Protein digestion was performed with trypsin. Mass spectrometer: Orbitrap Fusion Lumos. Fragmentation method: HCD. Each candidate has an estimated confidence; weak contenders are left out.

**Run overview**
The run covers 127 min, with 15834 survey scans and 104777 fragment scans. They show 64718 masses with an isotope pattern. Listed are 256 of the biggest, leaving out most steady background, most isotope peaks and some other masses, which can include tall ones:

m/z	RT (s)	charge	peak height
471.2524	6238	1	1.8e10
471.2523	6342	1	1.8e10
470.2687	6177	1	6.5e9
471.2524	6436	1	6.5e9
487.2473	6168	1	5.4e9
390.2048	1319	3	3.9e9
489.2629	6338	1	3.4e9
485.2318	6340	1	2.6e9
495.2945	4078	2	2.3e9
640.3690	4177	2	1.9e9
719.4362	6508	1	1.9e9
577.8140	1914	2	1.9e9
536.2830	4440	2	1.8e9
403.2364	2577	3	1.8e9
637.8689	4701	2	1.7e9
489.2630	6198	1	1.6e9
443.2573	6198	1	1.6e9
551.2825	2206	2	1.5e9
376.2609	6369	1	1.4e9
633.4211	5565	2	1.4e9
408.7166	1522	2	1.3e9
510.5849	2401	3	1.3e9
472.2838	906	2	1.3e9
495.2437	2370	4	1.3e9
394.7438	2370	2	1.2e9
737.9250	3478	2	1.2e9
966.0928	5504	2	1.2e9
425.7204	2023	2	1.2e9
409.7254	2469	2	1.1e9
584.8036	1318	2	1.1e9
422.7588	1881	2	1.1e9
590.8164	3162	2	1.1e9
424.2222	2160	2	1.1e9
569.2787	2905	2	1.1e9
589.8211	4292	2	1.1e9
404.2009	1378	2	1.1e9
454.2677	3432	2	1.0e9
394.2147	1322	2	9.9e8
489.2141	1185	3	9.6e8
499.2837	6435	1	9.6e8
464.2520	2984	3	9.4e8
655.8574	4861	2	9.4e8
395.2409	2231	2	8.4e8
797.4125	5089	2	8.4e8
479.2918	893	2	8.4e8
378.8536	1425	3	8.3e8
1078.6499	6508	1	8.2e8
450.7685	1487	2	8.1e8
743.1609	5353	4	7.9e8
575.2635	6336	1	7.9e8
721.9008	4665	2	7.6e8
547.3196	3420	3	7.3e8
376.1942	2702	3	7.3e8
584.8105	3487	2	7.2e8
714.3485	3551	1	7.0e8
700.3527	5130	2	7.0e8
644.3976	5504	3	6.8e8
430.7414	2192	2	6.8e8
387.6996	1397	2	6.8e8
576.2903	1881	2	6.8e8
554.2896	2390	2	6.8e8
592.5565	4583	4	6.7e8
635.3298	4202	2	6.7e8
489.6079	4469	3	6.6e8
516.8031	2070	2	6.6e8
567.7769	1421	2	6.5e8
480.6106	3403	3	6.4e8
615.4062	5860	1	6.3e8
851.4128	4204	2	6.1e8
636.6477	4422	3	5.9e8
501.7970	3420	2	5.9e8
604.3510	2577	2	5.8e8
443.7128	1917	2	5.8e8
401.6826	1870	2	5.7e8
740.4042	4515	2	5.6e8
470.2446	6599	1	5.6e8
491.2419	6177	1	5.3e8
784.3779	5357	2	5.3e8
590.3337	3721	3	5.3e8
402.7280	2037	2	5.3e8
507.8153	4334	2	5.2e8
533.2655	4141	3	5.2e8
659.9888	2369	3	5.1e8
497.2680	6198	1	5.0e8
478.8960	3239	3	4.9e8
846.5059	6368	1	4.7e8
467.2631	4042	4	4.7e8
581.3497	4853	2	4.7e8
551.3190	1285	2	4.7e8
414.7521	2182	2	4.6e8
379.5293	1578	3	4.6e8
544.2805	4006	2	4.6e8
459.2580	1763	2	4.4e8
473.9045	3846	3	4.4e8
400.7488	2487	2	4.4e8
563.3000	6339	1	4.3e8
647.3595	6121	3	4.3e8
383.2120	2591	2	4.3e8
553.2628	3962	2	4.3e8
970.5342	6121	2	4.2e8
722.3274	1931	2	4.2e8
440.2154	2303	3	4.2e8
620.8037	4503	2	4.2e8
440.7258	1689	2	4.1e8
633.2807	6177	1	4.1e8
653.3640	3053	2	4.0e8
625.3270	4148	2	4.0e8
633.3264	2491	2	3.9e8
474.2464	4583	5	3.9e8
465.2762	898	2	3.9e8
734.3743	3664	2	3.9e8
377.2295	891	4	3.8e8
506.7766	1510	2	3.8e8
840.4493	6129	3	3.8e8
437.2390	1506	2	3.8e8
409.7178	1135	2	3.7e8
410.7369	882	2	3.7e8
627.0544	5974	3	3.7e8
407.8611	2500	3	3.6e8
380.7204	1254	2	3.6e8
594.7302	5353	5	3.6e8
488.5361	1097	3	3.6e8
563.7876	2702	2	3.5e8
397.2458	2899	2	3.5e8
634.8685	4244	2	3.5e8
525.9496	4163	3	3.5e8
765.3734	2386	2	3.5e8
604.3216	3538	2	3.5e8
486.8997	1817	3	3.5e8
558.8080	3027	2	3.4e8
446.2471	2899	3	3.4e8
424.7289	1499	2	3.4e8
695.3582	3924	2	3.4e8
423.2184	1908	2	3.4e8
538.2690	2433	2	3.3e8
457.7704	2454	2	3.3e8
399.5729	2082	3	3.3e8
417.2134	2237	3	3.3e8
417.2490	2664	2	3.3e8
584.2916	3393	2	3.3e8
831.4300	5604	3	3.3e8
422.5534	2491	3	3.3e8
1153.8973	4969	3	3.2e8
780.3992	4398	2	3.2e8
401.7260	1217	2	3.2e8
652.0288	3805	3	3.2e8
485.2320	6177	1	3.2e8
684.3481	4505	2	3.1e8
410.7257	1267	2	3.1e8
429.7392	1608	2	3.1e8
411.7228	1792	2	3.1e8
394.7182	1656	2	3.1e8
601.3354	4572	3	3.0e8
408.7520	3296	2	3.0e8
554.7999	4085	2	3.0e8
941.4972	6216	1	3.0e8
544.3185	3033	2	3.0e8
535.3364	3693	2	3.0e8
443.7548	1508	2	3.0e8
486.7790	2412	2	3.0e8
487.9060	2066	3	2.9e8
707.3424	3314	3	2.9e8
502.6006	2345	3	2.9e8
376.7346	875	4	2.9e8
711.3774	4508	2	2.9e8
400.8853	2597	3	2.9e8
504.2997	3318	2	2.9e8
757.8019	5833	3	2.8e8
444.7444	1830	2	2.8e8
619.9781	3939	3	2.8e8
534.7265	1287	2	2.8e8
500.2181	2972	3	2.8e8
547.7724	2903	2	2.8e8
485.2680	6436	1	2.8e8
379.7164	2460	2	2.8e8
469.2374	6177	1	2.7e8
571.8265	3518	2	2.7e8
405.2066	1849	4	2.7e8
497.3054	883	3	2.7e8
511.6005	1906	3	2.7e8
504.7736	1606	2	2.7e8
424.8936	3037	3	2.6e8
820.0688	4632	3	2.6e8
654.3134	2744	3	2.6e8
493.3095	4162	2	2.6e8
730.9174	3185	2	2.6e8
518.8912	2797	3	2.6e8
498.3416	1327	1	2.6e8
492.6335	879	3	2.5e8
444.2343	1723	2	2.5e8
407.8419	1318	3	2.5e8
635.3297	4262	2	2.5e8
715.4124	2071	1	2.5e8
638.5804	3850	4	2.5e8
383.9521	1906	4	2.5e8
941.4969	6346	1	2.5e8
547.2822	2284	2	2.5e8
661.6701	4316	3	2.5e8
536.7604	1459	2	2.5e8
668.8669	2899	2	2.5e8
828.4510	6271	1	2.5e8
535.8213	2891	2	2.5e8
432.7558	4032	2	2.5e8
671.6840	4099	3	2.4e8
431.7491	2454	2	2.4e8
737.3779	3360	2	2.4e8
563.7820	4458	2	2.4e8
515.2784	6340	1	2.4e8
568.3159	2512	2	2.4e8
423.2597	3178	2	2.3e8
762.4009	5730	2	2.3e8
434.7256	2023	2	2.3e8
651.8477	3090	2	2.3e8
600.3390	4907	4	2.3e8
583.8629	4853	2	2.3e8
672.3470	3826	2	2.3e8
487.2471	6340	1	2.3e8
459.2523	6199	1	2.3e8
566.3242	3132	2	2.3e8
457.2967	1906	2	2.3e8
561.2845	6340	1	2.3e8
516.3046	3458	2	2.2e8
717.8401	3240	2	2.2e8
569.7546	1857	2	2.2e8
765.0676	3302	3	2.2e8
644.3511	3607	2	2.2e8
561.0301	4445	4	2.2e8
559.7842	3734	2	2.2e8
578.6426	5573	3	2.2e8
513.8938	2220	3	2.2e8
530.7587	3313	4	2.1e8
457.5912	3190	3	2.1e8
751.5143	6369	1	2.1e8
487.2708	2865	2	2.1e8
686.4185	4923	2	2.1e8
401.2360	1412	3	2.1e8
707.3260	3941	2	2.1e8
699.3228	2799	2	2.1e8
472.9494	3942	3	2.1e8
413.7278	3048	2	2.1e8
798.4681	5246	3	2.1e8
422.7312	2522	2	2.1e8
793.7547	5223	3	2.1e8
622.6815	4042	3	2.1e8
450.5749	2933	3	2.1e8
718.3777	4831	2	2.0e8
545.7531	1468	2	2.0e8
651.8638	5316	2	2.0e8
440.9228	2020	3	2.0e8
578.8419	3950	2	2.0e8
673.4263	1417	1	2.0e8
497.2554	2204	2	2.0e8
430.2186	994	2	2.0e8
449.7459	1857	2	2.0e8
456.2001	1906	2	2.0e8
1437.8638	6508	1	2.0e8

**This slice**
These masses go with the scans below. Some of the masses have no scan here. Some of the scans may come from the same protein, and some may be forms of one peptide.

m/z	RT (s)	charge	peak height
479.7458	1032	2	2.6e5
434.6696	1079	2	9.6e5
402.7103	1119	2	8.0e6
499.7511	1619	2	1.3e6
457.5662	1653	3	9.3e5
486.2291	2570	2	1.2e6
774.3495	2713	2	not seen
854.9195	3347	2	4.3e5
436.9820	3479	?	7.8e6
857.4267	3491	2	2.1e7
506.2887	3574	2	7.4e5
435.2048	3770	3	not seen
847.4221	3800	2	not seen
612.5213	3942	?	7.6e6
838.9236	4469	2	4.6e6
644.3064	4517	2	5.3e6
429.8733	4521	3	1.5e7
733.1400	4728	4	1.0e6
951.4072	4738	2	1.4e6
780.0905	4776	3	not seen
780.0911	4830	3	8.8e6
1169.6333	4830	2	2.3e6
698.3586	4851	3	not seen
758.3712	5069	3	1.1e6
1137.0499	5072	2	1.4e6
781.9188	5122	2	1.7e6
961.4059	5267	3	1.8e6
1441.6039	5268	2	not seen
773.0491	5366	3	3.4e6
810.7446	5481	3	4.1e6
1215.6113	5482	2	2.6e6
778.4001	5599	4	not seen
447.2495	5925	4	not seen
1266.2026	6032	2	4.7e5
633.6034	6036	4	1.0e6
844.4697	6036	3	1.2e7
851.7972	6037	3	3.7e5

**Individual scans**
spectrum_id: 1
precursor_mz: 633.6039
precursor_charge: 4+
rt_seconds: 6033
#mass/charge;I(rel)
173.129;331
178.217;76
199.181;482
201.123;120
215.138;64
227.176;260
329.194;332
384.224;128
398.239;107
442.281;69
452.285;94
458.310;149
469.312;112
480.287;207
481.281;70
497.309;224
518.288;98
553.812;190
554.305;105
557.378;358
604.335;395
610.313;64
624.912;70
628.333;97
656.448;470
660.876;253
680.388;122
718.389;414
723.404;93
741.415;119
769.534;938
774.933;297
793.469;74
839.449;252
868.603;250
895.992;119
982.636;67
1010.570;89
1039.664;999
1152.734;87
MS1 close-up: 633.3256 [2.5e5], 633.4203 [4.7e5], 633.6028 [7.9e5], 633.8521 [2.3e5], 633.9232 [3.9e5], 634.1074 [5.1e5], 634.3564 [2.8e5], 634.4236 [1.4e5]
Assigned peaks: 329.19: y3 +PGR; 442.28: y4 +L; 680.39: y6 +TH; 793.47: y7 +L; 518.29: y9^2+ +NQ; 553.81: y10^2+ +A; 604.34: y11^2+ +T; 660.88: y12^2+ +L; 718.39: y13^2+ +D; 774.93: y14^2+ +L; 839.45: y15^2+ +E; 895.99: y16^2+ +L; 201.12: b2 +SL; 628.33: b7; 741.42: b8 +L; 481.28: b6-H2O; 610.31: b7-H2O; 723.40: b8-H2O; 173.13: a2
Hits:
  SLGGLAELLELDLTANQLTHLPGR, firm
Further peaks fit a co-eluting peptide: LLGNVLVVVLAR (2+, m/z 633.42): 227.18: b2; 398.24: b4; 458.31: y4; 497.31: b5; 557.38: y5; 656.45: y6; 769.53: y7; 868.60: y8; 1039.66: y10

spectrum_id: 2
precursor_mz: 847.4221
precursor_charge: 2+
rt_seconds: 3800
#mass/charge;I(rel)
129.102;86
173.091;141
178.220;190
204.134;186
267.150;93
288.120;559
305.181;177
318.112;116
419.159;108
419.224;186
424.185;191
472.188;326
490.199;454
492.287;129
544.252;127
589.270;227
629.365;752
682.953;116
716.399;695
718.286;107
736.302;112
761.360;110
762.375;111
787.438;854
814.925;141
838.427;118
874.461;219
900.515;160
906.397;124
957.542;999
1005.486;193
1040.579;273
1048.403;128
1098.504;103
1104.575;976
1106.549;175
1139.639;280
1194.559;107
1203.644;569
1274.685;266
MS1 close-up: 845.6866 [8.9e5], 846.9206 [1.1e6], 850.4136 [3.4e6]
Assigned peaks: 204.13: y2 +GK; 305.18: y3 +T; 419.22: y4 +N; 629.37: y6 +PL; 716.40: y7 +S; 787.44: y8 +A; 900.52: y9 +L; 957.54: y10 +G; 1104.58: y11 +M[+15.9949]; 1203.64: y12 +V; 1274.69: y13 +A; 173.09: b2 +TA; 288.12: b3 +D; 419.16: b4 +M; 490.20: b5 +A; 589.27: b6 +V; 736.30: b7 +M[+15.9949]; 906.40: b9 +GL; 129.10: y1-H2O; 1040.58: y11-CH4SO; 1139.64: y12-CH4SO; 472.19: b5-H2O; 718.29: b7-H2O; 814.93: prec-CH4SO^2+; 318.11: internal ADM
Hits:
  TADMAVM[+15.9949]GLASPLNTGK via the M+1 peak, firm

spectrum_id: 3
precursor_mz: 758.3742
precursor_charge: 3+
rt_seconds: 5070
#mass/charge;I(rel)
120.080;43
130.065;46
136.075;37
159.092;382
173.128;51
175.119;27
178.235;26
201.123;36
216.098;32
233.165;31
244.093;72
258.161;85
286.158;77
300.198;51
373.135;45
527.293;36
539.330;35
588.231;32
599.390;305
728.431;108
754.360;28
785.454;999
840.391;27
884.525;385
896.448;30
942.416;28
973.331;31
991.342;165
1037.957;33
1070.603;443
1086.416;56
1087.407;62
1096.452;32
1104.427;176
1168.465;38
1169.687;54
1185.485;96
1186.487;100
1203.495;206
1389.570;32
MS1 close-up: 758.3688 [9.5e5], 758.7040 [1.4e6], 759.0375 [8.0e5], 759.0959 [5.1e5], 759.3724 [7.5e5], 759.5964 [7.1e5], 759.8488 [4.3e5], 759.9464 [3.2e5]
Assigned peaks: 175.12: y1 +R; 599.39: y5; 300.20: y5^2+; 728.43: y6 +E; 785.45: y7 +G; 884.53: y8 +V; 1070.60: y9 +W; 244.09: b2 +NE; 373.14: b3 +E; 588.23: b6 +GGT; 991.34: b10; 1104.43: b11 +L; 1203.50: b12 +V; 1389.57: b13 +W; 527.29: y9-NH3^2+; 973.33: b10-H2O; 1086.42: b11-H2O; 1087.41: b11-NH3; 1185.49: b12-H2O; 216.10: a2; 258.16: internal VW-CO; 286.16: internal VW; 159.09: imm W; 1186.49: b12-H2O M+1
Hits:
  NEEGGTGC[+57.0215]GELVWVGEPITLR, good

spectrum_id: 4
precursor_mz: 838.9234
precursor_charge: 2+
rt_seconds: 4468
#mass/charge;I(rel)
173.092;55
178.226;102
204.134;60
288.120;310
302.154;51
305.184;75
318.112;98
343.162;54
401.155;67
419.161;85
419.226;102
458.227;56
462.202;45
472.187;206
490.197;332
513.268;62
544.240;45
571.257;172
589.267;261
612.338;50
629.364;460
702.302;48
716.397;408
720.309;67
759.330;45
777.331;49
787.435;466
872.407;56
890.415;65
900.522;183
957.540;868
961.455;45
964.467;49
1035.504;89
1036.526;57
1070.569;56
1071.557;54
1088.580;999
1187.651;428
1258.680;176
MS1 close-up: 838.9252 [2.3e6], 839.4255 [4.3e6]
Assigned peaks: 204.13: y2 +GK; 305.18: y3 +T; 419.23: y4 +N; 629.36: y6 +PL; 716.40: y7 +S; 787.44: y8 +A; 900.52: y9 +L; 957.54: y10 +G; 1088.58: y11 +M; 1187.65: y12 +V; 1258.68: y13 +A; 173.09: b2 +TA; 288.12: b3 +D; 419.16: b4 +M; 490.20: b5 +A; 589.27: b6 +V; 720.31: b7 +M; 777.33: b8 +G; 890.42: b9 +L; 961.46: b10 +A; 612.34: y6-NH3; 1070.57: y11-H2O; 1071.56: y11-NH3; 401.16: b4-H2O; 472.19: b5-H2O; 571.26: b6-H2O; 702.30: b7-H2O; 872.41: b9-H2O; 462.20: a5; 302.15: internal MAV; 318.11: internal ADM
Hits:
  TADMAVMGLASPLNTGK, firm

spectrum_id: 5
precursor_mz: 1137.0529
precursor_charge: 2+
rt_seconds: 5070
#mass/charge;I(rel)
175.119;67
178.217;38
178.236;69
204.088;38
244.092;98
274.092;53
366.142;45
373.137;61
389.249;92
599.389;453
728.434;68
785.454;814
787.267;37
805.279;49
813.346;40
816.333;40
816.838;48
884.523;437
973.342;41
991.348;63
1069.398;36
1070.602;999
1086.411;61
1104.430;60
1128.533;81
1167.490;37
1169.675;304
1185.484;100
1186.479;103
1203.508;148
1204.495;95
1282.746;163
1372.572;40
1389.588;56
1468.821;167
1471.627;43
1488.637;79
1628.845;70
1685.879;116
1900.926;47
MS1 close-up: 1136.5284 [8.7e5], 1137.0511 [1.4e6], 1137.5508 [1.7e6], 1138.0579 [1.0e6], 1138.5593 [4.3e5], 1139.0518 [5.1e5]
Same neutral mass as scan 3, at another charge and at about the same time. Recurring here: scan 3's b12, b13, y1, y5, y6, y7, y8 and y9.
Assigned peaks: 175.12: y1 +R; 389.25: y3 +TL; 599.39: y5 +PI; 728.43: y6 +E; 785.45: y7 +G; 884.52: y8 +V; 1070.60: y9 +W; 1169.68: y10 +V; 1282.75: y11 +L; 1468.82: y13 +GE; 1628.85: y14 +C[+57.0215]; 1685.88: y15 +G; 1900.93: y18 +GGT; 244.09: b2 +NE; 373.14: b3 +E; 805.28: b8; 991.35: b10 +GE; 1104.43: b11 +L; 1203.51: b12 +V; 1389.59: b13 +W; 1488.64: b14 +V; 787.27: b8-H2O; 973.34: b10-H2O; 1086.41: b11-H2O; 1185.48: b12-H2O; 1186.48: b12-NH3; 1372.57: b13-NH3; 1471.63: b14-NH3; 1128.53: prec-NH3^2+
Hits:
  NEEGGTGC[+57.0215]GELVWVGEPITLR, firm

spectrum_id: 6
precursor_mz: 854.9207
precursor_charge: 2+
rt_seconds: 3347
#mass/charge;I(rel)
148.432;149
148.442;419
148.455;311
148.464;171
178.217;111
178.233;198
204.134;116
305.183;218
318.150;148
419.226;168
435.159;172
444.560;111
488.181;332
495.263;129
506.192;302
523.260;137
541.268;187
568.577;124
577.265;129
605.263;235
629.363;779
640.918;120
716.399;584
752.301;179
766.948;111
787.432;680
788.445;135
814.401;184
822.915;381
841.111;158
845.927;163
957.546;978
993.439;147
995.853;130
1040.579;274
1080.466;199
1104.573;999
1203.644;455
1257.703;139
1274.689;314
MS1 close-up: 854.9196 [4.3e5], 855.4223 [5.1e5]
Relative to scan 4, the neutral mass is about 31.99 Da heavier. The peaks in common include that scan's y2, y3, y4, y6, y7, y8 and y10. Shifted by that mass: that scan's b7 to 752.30, b10 to 993.44.
Assigned peaks: 204.13: y2 +GK; 305.18: y3 +T; 419.23: y4 +N; 629.36: y6 +PL; 716.40: y7 +S; 787.43: y8 +A; 957.55: y10 +GL; 1104.57: y11 +M[+15.9949]; 1203.64: y12 +V; 1274.69: y13 +A; 435.16: b4; 506.19: b5 +A; 605.26: b6 +V; 752.30: b7 +M[+15.9949]; 993.44: b10 +GLA; 1080.47: b11 +S; 1040.58: y11-CH4SO; 488.18: b5-H2O; 577.27: a6; 822.92: prec-CH4SO^2+; 318.15: internal M[+15.9949]AV
Hits:
  TADM[+15.9949]AVM[+15.9949]GLASPLNTGK, firm

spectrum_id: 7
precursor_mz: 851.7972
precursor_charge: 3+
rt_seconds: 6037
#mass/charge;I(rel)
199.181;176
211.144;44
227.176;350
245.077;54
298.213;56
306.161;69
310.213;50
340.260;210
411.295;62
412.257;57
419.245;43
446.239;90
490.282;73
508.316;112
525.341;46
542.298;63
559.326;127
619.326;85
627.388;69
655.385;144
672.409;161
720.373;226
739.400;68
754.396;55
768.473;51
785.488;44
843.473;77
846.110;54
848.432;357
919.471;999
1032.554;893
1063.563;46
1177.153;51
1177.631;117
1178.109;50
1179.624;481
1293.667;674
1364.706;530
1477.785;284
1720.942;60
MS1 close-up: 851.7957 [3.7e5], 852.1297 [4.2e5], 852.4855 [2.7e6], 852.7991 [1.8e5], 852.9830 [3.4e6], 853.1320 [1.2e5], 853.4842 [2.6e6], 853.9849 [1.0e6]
Assigned peaks: 1063.56: y19^2+; 846.11: prec-NH3^3+
Hits:
  SLGGLAELLELDLTANQLTHLPGR, carrying a sodium ion in place of a proton (+21.982 Da) at an undetermined site, tentative

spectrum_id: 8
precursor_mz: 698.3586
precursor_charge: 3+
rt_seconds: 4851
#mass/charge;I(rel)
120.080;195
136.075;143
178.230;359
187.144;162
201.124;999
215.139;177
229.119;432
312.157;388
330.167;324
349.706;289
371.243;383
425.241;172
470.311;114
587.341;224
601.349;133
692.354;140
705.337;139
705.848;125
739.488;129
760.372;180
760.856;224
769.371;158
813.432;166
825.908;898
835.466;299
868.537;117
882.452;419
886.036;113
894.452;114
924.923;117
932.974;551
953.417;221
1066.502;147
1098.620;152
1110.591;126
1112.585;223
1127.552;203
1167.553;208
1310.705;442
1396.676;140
Assigned peaks: 371.24: y3 +PVR; 470.31: y4 +V; 601.35: y5 +M; 349.71: y6^2+ +P; 813.43: y7 +D; 1112.59: y10 +GEL; 705.34: y12^2+ +C[+57.0215]H; 769.37: y13^2+ +Q; 825.91: y14^2+ +L; 882.45: y15^2+ +I; 932.97: y16^2+ +T; 229.12: b2 +DL; 330.17: b3 +T; 1167.55: b10; 760.37: y13-H2O^2+; 760.86: y13-NH3^2+; 312.16: b3-H2O; 425.24: b4-H2O; 201.12: a2; 692.35: prec-H2O^3+; 187.14: internal LT-CO; 215.14: internal LT
Hits:
  DLTILQC[+57.0215]HGELDPMVPVR, firm

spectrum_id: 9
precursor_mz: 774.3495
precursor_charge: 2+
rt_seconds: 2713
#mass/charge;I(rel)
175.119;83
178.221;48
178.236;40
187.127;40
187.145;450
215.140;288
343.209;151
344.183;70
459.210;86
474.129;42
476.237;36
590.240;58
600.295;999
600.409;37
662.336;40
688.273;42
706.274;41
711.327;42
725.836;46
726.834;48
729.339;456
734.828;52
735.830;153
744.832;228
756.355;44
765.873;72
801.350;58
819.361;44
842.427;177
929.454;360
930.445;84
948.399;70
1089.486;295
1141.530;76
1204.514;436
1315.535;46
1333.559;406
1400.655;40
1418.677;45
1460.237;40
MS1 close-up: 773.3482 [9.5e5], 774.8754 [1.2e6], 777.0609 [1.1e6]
Assigned peaks: 175.12: y1 +R; 343.21: y3 +PA; 600.30: y5 +PC[+57.0215]; 729.34: y6 +E; 842.43: y7 +L; 929.45: y8 +S; 1089.49: y9 +C[+57.0215]; 1204.51: y10 +D; 1333.56: y11 +E; 215.14: b2 +TL; 344.18: b3 +E; 459.21: b4 +D; 706.27: b6 +C[+57.0215]S; 819.36: b7 +L; 948.40: b8 +E; 711.33: y6-H2O; 1315.54: y11-H2O; 801.35: b7-H2O; 187.15: a2
Hits:
  TLEDC[+57.0215]SLEPC[+57.0215]PAR, firm

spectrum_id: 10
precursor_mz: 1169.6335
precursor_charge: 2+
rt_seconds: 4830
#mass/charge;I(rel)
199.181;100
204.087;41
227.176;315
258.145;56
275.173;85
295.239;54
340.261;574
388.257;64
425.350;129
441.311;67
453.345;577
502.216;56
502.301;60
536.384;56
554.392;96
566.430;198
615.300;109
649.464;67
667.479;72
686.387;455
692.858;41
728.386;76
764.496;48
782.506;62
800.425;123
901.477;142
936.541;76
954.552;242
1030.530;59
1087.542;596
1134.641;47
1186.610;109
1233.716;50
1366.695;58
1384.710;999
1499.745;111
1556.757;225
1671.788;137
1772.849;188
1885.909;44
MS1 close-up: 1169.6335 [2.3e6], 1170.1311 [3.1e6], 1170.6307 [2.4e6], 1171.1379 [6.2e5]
Assigned peaks: 275.17: y2 +QK; 388.26: y3 +I; 502.30: y4 +N; 686.39: y6 +PS; 800.43: y7 +N; 901.48: y8 +T; 1030.53: y9 +E; 1087.54: y10 +G; 1186.61: y11 +V; 1384.71: y13 +PT; 692.86: y13^2+; 1499.75: y14 +D; 1556.76: y15 +G; 1671.79: y16 +D; 1772.85: y17 +T; 1885.91: y18 +L; 227.18: b2 +LI; 340.26: b3 +I; 453.35: b4 +L; 566.43: b5 +L; 667.48: b6 +T; 782.51: b7 +D; 954.55: b9 +GD; 258.15: y2-NH3; 1366.70: y13-H2O; 649.46: b6-H2O; 764.50: b7-H2O; 936.54: b9-H2O; 1134.64: b11-H2O; 1233.72: b12-H2O; 199.18: a2; 425.35: a4; 441.31: internal ILLT
Hits:
  LIILLTDGDPTVGETNPSNIQK, firm

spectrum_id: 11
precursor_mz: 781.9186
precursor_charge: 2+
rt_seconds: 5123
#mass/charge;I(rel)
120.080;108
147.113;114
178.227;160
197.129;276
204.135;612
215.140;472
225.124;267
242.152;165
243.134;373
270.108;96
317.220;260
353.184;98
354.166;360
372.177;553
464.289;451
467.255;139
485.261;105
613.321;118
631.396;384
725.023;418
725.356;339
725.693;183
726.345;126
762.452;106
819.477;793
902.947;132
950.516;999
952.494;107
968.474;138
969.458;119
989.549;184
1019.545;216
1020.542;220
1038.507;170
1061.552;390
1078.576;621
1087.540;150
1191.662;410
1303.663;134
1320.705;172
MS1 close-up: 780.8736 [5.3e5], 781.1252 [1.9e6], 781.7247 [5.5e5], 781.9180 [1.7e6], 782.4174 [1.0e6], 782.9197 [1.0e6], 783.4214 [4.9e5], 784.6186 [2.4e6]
Assigned peaks: 147.11: y1 +K; 204.14: y2 +G; 317.22: y3 +I; 464.29: y4 +F; 762.45: y7 +NAL; 819.48: y8 +G; 950.52: y9 +M; 1078.58: y10 +Q; 1191.66: y11 +L; 1320.71: y12 +E; 243.13: b2 +EL; 372.18: b3 +E; 485.26: b4 +L; 613.32: b5 +Q; 1061.55: y10-NH3; 1303.66: y12-NH3; 225.12: b2-H2O; 354.17: b3-H2O; 467.26: b4-H2O; 726.35: b6-H2O; 215.14: a2; 242.15: internal LQ; 120.08: imm F
Hits:
  ELELQMGNALFIGK, firm

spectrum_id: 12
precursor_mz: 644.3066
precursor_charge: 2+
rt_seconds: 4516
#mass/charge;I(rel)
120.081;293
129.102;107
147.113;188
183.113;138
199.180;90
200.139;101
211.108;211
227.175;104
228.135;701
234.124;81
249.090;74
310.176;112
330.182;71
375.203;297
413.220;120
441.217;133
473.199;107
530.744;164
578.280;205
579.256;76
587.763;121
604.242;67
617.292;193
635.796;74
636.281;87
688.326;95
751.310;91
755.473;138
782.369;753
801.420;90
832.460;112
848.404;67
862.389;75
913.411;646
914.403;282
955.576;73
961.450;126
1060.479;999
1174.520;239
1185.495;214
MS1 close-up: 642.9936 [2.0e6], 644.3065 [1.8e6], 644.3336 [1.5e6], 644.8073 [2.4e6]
Assigned peaks: 147.11: y1 +K; 310.18: y2 +Y; 441.22: y3 +M; 578.28: y4 +H; 782.37: y6 +GF; 913.41: y7 +M; 1060.48: y8 +F; 530.74: y8^2+; 1174.52: y9 +N; 587.76: y9^2+; 228.14: b2 +LN; 375.20: b3 +F; 129.10: y1-H2O; 579.26: y9-NH3^2+; 211.11: b2-NH3; 200.14: a2; 635.80: prec-NH3^2+; 473.20: internal MGFH; 120.08: imm F
Hits:
  LNFMGFHMYK, firm

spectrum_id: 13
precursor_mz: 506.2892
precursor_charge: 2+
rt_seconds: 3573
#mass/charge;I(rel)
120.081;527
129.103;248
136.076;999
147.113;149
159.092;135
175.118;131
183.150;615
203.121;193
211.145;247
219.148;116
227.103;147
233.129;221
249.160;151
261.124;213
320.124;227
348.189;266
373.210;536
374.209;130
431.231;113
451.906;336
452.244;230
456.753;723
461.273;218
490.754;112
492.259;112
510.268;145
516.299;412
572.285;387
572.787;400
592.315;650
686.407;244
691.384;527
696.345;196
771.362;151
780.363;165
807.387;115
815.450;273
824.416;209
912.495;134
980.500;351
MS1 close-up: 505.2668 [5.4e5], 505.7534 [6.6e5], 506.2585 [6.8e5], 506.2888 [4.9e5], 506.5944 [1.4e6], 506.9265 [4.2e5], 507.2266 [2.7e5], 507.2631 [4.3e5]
Assigned peaks: 175.12: y1 +R; 516.30: y4 +PIM; 686.41: y6 +GI; 815.45: y7 +E; 912.50: y8 +P; 456.75: y8^2+
Hits:
  VPEGIPIMR, good
Further peaks fit a co-eluting peptide: YPIYGVQWHPEK (3+, m/z 506.26): 147.11: y1; 261.12: b2; 373.21: y3; 374.21: b3; 510.27: y4; 696.35: y5; 980.50: y8

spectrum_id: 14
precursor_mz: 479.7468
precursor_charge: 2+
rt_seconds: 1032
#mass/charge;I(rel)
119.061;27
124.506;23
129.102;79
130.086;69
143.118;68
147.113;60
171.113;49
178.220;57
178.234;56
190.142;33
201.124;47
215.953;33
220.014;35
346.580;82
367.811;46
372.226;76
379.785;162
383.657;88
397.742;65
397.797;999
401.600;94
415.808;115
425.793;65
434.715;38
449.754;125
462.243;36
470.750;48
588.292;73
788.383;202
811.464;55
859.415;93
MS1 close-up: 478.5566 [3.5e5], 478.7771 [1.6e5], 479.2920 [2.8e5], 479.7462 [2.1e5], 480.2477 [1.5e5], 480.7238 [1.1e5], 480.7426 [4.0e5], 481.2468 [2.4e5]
Assigned peaks: 147.11: y1 +K; 372.23: y3 +PQ; 588.29: y5 +TD; 788.38: y7 +AE; 859.42: y8 +A; 171.11: b2 +VA; 129.10: y1-H2O; 130.09: y1-NH3; 143.12: a2
Hits:
  VAAETDPQK, firm

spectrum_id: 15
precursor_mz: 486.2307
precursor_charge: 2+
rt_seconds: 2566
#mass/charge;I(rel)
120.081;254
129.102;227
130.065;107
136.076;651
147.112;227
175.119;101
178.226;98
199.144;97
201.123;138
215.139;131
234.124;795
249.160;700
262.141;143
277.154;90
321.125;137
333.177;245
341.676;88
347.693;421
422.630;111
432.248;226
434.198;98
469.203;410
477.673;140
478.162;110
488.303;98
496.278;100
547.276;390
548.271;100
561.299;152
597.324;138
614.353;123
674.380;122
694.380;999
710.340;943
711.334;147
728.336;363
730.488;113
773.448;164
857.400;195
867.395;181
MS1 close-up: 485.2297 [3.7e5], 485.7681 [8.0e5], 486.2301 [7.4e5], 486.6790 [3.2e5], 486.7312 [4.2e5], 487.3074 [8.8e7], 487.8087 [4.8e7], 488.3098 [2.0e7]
Assigned peaks: 147.11: y1 +K; 262.14: y2 +D; 333.18: y3 +A; 432.25: y4 +V; 547.28: y5 +D; 710.34: y6 +Y; 857.40: y7 +F; 129.10: y1-H2O; 234.12: a2; 120.08: imm F; 136.08: imm Y
Hits:
  NFYDVADK, firm

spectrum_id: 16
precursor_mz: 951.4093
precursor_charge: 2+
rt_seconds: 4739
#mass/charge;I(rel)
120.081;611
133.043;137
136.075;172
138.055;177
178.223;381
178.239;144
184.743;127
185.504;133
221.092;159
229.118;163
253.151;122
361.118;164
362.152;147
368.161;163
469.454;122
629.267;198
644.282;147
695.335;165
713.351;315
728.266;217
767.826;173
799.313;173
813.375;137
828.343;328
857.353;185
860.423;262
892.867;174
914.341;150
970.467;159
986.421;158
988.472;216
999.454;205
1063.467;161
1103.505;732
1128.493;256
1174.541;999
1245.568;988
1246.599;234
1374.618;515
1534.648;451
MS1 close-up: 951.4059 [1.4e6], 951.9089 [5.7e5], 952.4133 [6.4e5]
Assigned peaks: 362.15: y3 +DEV; 713.35: y6 +HTL; 860.42: y7 +F; 988.47: y8 +Q; 1103.51: y9 +D; 1174.54: y10 +A; 1245.57: y11 +A; 1374.62: y12 +E; 1534.65: y13 +C[+57.0215]; 767.83: y13^2+; 221.09: b2 +YG; 368.16: b3 +F; 728.27: b6 +C[+57.0215]EA; 799.31: b7 +A; 914.34: b8 +D; 828.34: b14^2+; 892.87: b15^2+ +E; 229.12: y2-H2O; 695.34: y6-H2O; 970.47: y8-H2O; 361.12: internal C[+57.0215]EA; 120.08: imm F; 133.04: imm C(cam); 136.08: imm Y
Hits:
  YGFC[+57.0215]EAADQFHTLDEV, firm

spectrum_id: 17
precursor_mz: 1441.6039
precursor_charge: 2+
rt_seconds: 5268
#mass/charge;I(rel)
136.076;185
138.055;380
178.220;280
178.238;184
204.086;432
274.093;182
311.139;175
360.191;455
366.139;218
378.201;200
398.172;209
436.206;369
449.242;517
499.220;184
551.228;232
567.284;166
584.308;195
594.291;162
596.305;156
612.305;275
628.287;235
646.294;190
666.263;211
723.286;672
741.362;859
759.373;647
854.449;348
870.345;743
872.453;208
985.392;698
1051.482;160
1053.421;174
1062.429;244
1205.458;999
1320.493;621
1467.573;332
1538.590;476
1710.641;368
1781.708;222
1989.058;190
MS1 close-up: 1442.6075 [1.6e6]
Assigned peaks: 436.21: y4; 551.23: y5 +D; 666.26: y6 +D; 723.29: y7 +G; 870.35: y8 +F; 985.39: y9 +D; 1205.46: y11 +GY; 1320.49: y12 +D; 1467.57: y13 +F; 1538.59: y14 +A; 1710.64: y16 +GD; 1781.71: y17 +A; 1062.43: y21^2+; 378.20: b3 +LTY; 449.24: b4 +A; 612.31: b5 +Y; 759.37: b6 +F; 872.45: b7 +I; 1053.42: y21-H2O^2+; 360.19: b3-H2O; 594.29: b5-H2O; 741.36: b6-H2O; 854.45: b7-H2O; 584.31: a5; 311.14: internal YF; 398.17: internal YAY; 499.22: internal TYAY; 136.08: imm Y
Hits:
  LTYAYFIGGDAGDAFDGYDFGDDSSDK, firm

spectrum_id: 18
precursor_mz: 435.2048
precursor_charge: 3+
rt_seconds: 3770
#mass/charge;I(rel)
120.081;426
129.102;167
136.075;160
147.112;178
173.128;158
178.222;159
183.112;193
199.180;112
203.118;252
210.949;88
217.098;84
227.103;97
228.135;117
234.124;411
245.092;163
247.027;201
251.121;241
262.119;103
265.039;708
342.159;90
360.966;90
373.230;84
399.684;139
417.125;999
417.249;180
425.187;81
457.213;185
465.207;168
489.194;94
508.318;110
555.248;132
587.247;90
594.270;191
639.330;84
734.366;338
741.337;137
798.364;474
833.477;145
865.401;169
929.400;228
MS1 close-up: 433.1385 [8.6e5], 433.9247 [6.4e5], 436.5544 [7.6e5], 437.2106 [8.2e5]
Compared with scan 12, this peptide measures about 15.99 Da heavier. Recurring here: scan 12's b2 and y1. Moved by the same mass: scan 12's y3 to 457.21, y4 to 594.27, y6 to 798.36, y7 to 929.40.
Assigned peaks: 147.11: y1 +K; 457.21: y3 +M[+15.9949]Y; 594.27: y4 +H; 741.34: y5 +F; 798.36: y6 +G; 399.68: y6^2+; 929.40: y7 +M; 465.21: y7^2+; 228.14: b2 +LN; 129.10: y1-H2O; 734.37: y6-CH4SO; 865.40: y7-CH4SO; 587.25: y9-NH3^2+; 342.16: internal GFH; 489.19: internal GFHM[+15.9949]; 120.08: imm F; 136.08: imm Y
Hits:
  LNFMGFHM[+15.9949]YK, firm

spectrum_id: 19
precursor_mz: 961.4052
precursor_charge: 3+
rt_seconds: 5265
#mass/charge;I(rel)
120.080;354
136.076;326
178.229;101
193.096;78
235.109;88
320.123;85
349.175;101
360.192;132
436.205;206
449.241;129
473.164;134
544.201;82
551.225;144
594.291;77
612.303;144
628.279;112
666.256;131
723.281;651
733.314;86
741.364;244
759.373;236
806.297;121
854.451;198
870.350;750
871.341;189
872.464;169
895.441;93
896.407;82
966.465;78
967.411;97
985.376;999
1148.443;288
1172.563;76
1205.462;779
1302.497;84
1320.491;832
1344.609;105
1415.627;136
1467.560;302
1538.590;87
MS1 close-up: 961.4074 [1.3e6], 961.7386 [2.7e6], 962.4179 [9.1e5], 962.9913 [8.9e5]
Same neutral mass as scan 17, in a different charge state and at about the same time. Recurring here: scan 17's y6, y7, y8, y9, y11, y12, y13 and y14.
Assigned peaks: 349.18: y3 +SDK; 436.21: y4 +S; 551.23: y5 +D; 666.26: y6 +D; 723.28: y7 +G; 870.35: y8 +F; 985.38: y9 +D; 1148.44: y10 +Y; 1205.46: y11 +G; 1320.49: y12 +D; 1467.56: y13 +F; 1538.59: y14 +A; 449.24: b4; 612.30: b5 +Y; 759.37: b6 +F; 872.46: b7 +I; 1172.56: b11; 1344.61: b13 +GD; 360.19: b3-H2O; 594.29: b5-H2O; 741.36: b6-H2O; 854.45: b7-H2O; 235.11: internal YA; 320.12: internal FDG; 120.08: imm F; 136.08: imm Y
Hits:
  LTYAYFIGGDAGDAFDGYDFGDDSSDK, firm

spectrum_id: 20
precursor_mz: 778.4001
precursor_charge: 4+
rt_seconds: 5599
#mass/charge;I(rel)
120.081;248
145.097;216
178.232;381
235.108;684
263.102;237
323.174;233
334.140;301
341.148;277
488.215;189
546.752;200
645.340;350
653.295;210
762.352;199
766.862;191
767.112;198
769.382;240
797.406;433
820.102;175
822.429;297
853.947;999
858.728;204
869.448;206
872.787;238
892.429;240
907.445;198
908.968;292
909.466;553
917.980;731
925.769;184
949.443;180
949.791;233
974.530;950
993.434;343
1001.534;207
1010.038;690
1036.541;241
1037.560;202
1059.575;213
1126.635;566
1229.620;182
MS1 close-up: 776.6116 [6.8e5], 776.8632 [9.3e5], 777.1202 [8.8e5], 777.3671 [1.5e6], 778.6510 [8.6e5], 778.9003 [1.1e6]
Assigned peaks: 645.34: y5; 323.17: y5^2+; 1126.64: y10; 797.41: y14^2+; 853.95: y15^2+ +L; 917.98: y16^2+ +Q; 974.53: y17^2+ +I; 1010.04: y18^2+ +A; 1059.58: y19^2+ +V; 820.10: y22^3+ +PDQ; 653.30: b6; 993.43: b9 +PDQ; 908.97: y16-H2O^2+; 909.47: y16-NH3^2+; 1001.53: y18-NH3^2+; 488.22: b5-H2O; 145.10: a2; 235.11: internal FD-CO; 263.10: internal FD; 334.14: internal AFD; 341.15: internal PDQ; 120.08: imm F
Hits:
  TAFDAFPDQVAIQLNDTHPSLAIPELMR, good

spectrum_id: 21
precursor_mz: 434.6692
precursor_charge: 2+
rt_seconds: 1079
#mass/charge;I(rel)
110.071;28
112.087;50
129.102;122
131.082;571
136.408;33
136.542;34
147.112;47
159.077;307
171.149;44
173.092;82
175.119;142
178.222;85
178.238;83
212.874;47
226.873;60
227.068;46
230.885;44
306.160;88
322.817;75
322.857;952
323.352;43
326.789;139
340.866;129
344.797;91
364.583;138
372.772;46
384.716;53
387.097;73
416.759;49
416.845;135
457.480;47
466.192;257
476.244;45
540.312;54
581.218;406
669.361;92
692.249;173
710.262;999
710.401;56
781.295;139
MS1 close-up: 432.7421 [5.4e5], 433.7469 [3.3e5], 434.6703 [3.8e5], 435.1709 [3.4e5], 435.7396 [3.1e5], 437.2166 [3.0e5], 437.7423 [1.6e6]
Assigned peaks: 175.12: y1 +R; 306.16: y2 +M; 466.19: y3 +C[+57.0215]; 581.22: y4 +D; 710.26: y5 +E; 781.30: y6 +A; 159.08: b2 +SA; 692.25: y5-H2O; 131.08: a2; 112.09: imm R-NH3
Hits:
  SAEDC[+57.0215]MR, firm

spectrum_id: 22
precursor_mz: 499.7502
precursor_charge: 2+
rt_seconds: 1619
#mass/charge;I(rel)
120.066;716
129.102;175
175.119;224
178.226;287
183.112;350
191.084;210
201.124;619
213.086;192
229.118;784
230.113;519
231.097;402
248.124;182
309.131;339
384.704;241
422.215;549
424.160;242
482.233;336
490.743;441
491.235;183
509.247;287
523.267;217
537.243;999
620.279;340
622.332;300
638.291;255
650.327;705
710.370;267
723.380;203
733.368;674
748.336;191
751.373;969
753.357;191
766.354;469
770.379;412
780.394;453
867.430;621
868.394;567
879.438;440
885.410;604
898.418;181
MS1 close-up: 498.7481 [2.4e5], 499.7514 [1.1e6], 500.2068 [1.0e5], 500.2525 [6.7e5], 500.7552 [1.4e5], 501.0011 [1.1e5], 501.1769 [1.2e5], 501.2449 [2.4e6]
Assigned peaks: 120.07: y1 +T; 248.12: y2 +Q; 770.38: y7; 885.41: y8 +D; 229.12: b2 +LD; 537.24: b5 +GNH; 650.33: b6 +I; 751.37: b7 +T; 879.44: b8 +Q; 230.11: y2-H2O; 231.10: y2-NH3; 753.36: y7-NH3; 733.37: b7-H2O; 201.12: a2; 509.25: a5; 622.33: a6; 723.38: a7; 490.74: prec-H2O^2+; 491.24: prec-NH3^2+; 309.13: internal GNH; 422.22: internal GNHI; 424.16: internal DGNH
Hits:
  LDGNHITQT, firm

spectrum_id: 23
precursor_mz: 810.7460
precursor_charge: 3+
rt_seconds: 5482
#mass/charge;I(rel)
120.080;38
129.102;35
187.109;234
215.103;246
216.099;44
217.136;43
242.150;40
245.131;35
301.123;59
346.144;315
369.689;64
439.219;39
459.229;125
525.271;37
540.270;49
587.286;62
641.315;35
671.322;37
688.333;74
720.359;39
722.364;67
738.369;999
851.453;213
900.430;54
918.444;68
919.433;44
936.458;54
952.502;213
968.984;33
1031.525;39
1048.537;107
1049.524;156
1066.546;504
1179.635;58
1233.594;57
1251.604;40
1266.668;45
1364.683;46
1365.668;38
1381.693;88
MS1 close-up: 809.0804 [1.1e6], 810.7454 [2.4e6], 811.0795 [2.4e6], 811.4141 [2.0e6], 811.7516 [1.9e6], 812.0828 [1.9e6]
Assigned peaks: 439.22: y3 +YEK; 540.27: y4 +T; 641.32: y5 +T; 738.37: y6 +P; 369.69: y6^2+; 851.45: y7 +L; 952.50: y8 +T; 1066.55: y9 +N; 1179.64: y10 +I; 1266.67: y11 +S; 1381.69: y12 +D; 215.10: b2 +DV; 346.14: b3 +M; 459.23: b4 +L; 587.29: b5 +Q; 688.33: b6 +T; 936.46: b8 +TF; 1049.52: b9 +L; 1251.60: b11 +DS; 1364.68: b12 +I; 129.10: y1-H2O; 720.36: y6-H2O; 1048.54: y9-H2O; 525.27: y9-NH3^2+; 918.44: b8-H2O; 919.43: b8-NH3; 1031.53: b9-H2O; 1233.59: b11-H2O; 187.11: a2; 216.10: internal NT; 217.14: internal ML-CO; 242.15: internal LQ; 245.13: internal ML; 120.08: imm F
Hits:
  DVMLQTTFLDSINTLPTTYEK, firm

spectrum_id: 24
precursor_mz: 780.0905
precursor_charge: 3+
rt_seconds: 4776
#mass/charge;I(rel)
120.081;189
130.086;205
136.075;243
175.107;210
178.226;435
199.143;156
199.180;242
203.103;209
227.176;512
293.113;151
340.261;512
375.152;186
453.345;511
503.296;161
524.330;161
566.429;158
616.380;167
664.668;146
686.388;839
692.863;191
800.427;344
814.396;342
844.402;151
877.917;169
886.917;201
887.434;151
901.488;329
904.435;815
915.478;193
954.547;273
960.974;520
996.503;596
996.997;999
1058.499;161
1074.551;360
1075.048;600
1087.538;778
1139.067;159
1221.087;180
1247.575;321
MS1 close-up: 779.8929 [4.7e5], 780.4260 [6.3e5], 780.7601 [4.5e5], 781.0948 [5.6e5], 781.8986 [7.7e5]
The same neutral mass as scan 10, in a different charge state. Recurring here: scan 10's b4, b5, b9, y6, y7, y8, y10 and y13^2+.
Assigned peaks: 686.39: y6; 800.43: y7 +N; 901.49: y8 +T; 1087.54: y10 +GE; 692.86: y13^2+ +PTV; 886.92: y17^2+; 227.18: b2 +LI; 340.26: b3 +I; 453.35: b4 +L; 566.43: b5 +L; 954.55: b9; 130.09: y1-NH3; 877.92: y17-H2O^2+; 199.18: a2
Hits:
  LIILLTDGDPTVGETNPSNIQK, good

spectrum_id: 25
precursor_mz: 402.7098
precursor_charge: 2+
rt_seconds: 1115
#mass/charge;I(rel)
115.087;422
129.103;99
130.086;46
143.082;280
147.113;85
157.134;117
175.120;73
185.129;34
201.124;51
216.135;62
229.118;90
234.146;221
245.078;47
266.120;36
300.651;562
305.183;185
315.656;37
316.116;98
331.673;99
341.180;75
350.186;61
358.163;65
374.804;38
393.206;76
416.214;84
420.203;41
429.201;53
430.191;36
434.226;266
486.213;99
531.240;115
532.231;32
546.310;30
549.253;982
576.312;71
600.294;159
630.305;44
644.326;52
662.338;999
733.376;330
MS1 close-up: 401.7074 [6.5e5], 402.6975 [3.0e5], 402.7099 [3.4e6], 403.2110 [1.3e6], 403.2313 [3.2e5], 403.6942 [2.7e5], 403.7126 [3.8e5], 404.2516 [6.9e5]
Assigned peaks: 147.11: y1 +K; 234.15: y2 +S; 662.34: y6; 331.67: y6^2+; 733.38: y7 +A; 143.08: b2 +AA; 129.10: y1-H2O; 130.09: y1-NH3; 216.14: y2-H2O; 644.33: y6-H2O; 115.09: a2; 429.20: internal ELEG
Hits:
  AAELEGSK, tentative
  AALEEGSK, tentative
These differ by one swap of neighbours.

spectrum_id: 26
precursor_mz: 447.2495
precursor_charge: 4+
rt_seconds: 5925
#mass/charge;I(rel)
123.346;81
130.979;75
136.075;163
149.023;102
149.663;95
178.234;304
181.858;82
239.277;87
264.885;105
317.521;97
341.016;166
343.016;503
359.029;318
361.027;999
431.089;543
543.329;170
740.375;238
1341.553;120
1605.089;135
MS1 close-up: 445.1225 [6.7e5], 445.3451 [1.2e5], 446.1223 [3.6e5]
Assigned peaks: 543.33: y4; 740.38: b6; 136.08: imm Y
Hits:
  DFHINLYQVLPWLK, tentative

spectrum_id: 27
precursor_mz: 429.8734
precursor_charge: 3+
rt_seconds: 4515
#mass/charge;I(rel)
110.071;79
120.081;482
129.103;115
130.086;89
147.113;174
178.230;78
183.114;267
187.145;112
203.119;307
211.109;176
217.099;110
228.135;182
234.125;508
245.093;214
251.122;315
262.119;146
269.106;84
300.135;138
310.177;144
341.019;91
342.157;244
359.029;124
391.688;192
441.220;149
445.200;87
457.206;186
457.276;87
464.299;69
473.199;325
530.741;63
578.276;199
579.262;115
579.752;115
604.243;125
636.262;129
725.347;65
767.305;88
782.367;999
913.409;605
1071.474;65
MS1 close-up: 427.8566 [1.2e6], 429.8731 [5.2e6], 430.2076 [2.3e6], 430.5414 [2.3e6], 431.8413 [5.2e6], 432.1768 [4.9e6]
Same neutral mass as scan 12, in a different charge state and at about the same time. Recurring here: scan 12's b2, y1, y2, y3, y4, y6, y7 and y8^2+.
Assigned peaks: 147.11: y1 +K; 310.18: y2 +Y; 441.22: y3 +M; 578.28: y4 +H; 725.35: y5 +F; 782.37: y6 +G; 391.69: y6^2+; 913.41: y7 +M; 457.21: y7^2+; 530.74: y8^2+ +F; 228.14: b2 +LN; 129.10: y1-H2O; 130.09: y1-NH3; 211.11: b2-NH3; 234.13: internal NF-CO; 262.12: internal NF; 269.11: internal HM; 342.16: internal GFH; 473.20: internal MGFH; 110.07: imm H; 120.08: imm F
Hits:
  LNFMGFHMYK, firm

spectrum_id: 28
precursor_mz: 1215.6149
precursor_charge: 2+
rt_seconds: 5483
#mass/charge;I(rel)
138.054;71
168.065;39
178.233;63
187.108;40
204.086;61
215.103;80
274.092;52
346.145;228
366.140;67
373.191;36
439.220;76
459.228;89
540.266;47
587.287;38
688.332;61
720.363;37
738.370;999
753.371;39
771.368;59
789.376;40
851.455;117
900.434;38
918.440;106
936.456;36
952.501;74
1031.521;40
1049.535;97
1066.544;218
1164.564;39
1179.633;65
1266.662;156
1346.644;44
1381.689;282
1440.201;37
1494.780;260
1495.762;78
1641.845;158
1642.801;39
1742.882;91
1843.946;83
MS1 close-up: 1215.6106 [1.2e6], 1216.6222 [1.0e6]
Same neutral mass as scan 23, in a different charge state and at about the same time. Shared peaks include that scan's y4, y6, y7, y8, y9, y10, y11 and y12.
Assigned peaks: 439.22: y3 +YEK; 540.27: y4 +T; 738.37: y6 +PT; 851.46: y7 +L; 952.50: y8 +T; 1066.54: y9 +N; 1179.63: y10 +I; 1266.66: y11 +S; 1381.69: y12 +D; 1494.78: y13 +L; 1641.85: y14 +F; 1742.88: y15 +T; 1843.95: y16 +T; 215.10: b2 +DV; 346.15: b3 +M; 459.23: b4 +L; 587.29: b5 +Q; 688.33: b6 +T; 789.38: b7 +T; 936.46: b8 +F; 1049.54: b9 +L; 1164.56: b10 +D; 720.36: y6-H2O; 771.37: b7-H2O; 918.44: b8-H2O; 1031.52: b9-H2O; 187.11: a2; 373.19: internal MLQ
Hits:
  DVMLQTTFLDSINTLPTTYEK, firm

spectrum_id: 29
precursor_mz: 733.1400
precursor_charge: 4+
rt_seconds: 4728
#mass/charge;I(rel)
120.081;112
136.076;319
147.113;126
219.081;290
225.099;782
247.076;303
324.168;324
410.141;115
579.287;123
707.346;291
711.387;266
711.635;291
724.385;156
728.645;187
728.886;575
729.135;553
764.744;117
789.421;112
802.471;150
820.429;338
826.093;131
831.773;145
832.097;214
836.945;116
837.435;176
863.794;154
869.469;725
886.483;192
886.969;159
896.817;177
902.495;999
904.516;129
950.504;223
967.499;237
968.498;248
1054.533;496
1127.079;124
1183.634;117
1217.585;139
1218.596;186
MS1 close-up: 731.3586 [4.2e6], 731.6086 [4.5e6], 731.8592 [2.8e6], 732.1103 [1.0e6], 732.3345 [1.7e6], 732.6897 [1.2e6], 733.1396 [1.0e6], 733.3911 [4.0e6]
Assigned peaks: 147.11: y1 +K; 836.95: y14^2+; 886.48: y15^2+ +V; 950.50: y16^2+ +Q; 831.77: y21^3+; 869.47: y22^3+ +L; 902.50: y23^3+ +V; 711.39: y24^4+ +H; 225.10: b2 +SH; 324.17: b3 +V; 764.74: b19^3+; 728.65: prec-H2O^4+; 728.89: prec-NH3^4+; 120.08: imm F; 711.64: y24^4+ M+1; 729.14: prec-NH3^4+ M+1
Hits:
  SHVLQLTNHQVHRLEEELQFSLGSK, good
Further peaks fit a co-eluting peptide: DMYSFLQDM[+15.9949]GLK (2+, m/z 732.33): 247.08: b2; 410.14: b3; 579.29: y5; 707.35: y6; 820.43: y7; 967.50: y8; 1054.53: y9

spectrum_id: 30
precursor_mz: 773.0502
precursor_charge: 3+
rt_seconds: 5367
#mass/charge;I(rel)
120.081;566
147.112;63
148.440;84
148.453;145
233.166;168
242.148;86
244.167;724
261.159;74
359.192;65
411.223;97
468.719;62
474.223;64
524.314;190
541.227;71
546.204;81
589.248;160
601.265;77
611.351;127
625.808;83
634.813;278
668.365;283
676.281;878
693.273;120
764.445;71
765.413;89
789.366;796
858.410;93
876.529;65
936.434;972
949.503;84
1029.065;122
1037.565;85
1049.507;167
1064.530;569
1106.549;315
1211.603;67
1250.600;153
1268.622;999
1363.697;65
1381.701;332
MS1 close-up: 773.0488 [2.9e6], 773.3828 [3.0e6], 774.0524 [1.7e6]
Assigned peaks: 147.11: y1 +K; 244.17: y2 +P; 359.19: y3 +D; 474.22: y4 +D; 589.25: y5 +D; 676.28: y6 +S; 789.37: y7 +L; 936.43: y8 +F; 468.72: y8^2+; 1049.51: y9 +L; 1106.55: y10 +G; 411.22: b4; 524.31: b5 +L; 611.35: b6 +S; 668.37: b7 +G; 765.41: b8 +P; 949.50: b10 +PS; 1064.53: b11 +D; 1211.60: b12 +F; 1268.62: b13 +G; 1381.70: b14 +L; 1250.60: b13-H2O; 1363.70: b14-H2O; 233.17: internal LF-CO; 261.16: internal LF; 601.27: internal PPSDFG; 120.08: imm F
Hits:
  IPEALSGPPSDFGLFLSDDDPK, good

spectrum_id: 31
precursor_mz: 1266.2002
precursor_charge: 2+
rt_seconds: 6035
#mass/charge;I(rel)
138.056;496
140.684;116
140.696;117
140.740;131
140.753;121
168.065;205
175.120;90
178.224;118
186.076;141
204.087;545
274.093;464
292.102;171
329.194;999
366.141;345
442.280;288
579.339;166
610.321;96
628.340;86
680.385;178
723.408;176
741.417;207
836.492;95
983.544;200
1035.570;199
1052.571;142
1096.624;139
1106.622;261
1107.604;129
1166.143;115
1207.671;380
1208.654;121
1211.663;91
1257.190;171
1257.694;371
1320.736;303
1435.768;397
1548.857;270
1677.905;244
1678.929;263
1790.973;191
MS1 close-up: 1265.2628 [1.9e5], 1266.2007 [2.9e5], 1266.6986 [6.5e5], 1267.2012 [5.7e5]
Same neutral mass as scan 1, at another charge and at about the same time. The peaks in common include scan 1's b7, b8, y3, y4 and y6.
Assigned peaks: 175.12: y1 +R; 329.19: y3 +PG; 442.28: y4 +L; 579.34: y5 +H; 680.39: y6 +T; 1035.57: y9 +NQL; 1106.62: y10 +A; 1207.67: y11 +T; 1320.74: y12 +L; 1435.77: y13 +D; 1548.86: y14 +L; 1677.91: y15 +E; 1790.97: y16 +L; 1052.57: y19^2+ +AEL; 1166.14: y22^2+ +GGL; 628.34: b7; 741.42: b8 +L; 983.54: b10 +LE; 1096.62: b11 +L; 1211.66: b12 +D; 610.32: b7-H2O; 723.41: b8-H2O; 836.49: b9-H2O; 1257.19: prec-H2O^2+; 1257.69: prec-NH3^2+
Hits:
  SLGGLAELLELDLTANQLTHLPGR, firm

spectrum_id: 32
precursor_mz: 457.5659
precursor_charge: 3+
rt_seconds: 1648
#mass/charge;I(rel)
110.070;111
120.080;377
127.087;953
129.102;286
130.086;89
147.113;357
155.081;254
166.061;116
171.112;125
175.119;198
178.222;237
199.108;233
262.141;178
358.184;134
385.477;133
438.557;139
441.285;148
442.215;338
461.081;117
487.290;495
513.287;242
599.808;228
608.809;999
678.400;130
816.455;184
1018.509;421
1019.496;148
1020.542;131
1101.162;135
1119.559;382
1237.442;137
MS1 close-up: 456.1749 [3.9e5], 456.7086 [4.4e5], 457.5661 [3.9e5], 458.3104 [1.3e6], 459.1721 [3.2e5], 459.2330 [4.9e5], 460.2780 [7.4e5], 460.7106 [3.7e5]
Assigned peaks: 147.11: y1 +K; 262.14: y2 +D; 487.29: y4 +PK; 816.46: y7 +SEL; 1018.51: y9 +SD; 1119.56: y10 +T; 608.81: y11^2+ +P; 438.56: y12^3+ +P; 155.08: b2 +GP; 129.10: y1-H2O; 130.09: y1-NH3; 599.81: y11-H2O^2+; 127.09: a2; 171.11: internal PT-CO; 199.11: internal PT
Hits:
  GPPTSDSELPKDK, firm

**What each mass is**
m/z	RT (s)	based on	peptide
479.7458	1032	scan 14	VAAETDPQK
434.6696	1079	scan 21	SAEDC[+57.0215]MR
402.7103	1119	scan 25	AAELEGSK (uncertain)
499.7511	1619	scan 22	LDGNHITQT
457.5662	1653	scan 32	GPPTSDSELPKDK
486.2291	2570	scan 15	NFYDVADK
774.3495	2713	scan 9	TLEDC[+57.0215]SLEPC[+57.0215]PAR
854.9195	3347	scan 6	TADM[+15.9949]AVM[+15.9949]GLASPLNTGK
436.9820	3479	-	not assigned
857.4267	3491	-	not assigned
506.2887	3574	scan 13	VPEGIPIMR
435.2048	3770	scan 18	LNFMGFHM[+15.9949]YK
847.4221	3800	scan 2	TADMAVM[+15.9949]GLASPLNTGK via the M+1 peak
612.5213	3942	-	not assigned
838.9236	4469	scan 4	TADMAVMGLASPLNTGK
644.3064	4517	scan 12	LNFMGFHMYK
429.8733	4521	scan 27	LNFMGFHMYK
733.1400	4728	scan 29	SHVLQLTNHQVHRLEEELQFSLGSK
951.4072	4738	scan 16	YGFC[+57.0215]EAADQFHTLDEV
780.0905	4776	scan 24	LIILLTDGDPTVGETNPSNIQK
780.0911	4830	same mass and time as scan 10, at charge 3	LIILLTDGDPTVGETNPSNIQK
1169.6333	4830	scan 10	LIILLTDGDPTVGETNPSNIQK
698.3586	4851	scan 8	DLTILQC[+57.0215]HGELDPMVPVR
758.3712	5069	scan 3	NEEGGTGC[+57.0215]GELVWVGEPITLR
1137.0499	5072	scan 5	NEEGGTGC[+57.0215]GELVWVGEPITLR
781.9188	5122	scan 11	ELELQMGNALFIGK
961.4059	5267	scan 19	LTYAYFIGGDAGDAFDGYDFGDDSSDK
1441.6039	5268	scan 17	LTYAYFIGGDAGDAFDGYDFGDDSSDK
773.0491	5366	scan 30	IPEALSGPPSDFGLFLSDDDPK
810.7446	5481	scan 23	DVMLQTTFLDSINTLPTTYEK
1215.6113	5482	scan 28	DVMLQTTFLDSINTLPTTYEK
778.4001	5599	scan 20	TAFDAFPDQVAIQLNDTHPSLAIPELMR
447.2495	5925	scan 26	DFHINLYQVLPWLK (uncertain)
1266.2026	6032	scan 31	SLGGLAELLELDLTANQLTHLPGR
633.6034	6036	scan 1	SLGGLAELLELDLTANQLTHLPGR
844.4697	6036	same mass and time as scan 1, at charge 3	SLGGLAELLELDLTANQLTHLPGR
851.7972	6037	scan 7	SLGGLAELLELDLTANQLTHLPGR with a sodium ion in place of a proton (+21.982 Da) (unlocalised) (only a guess)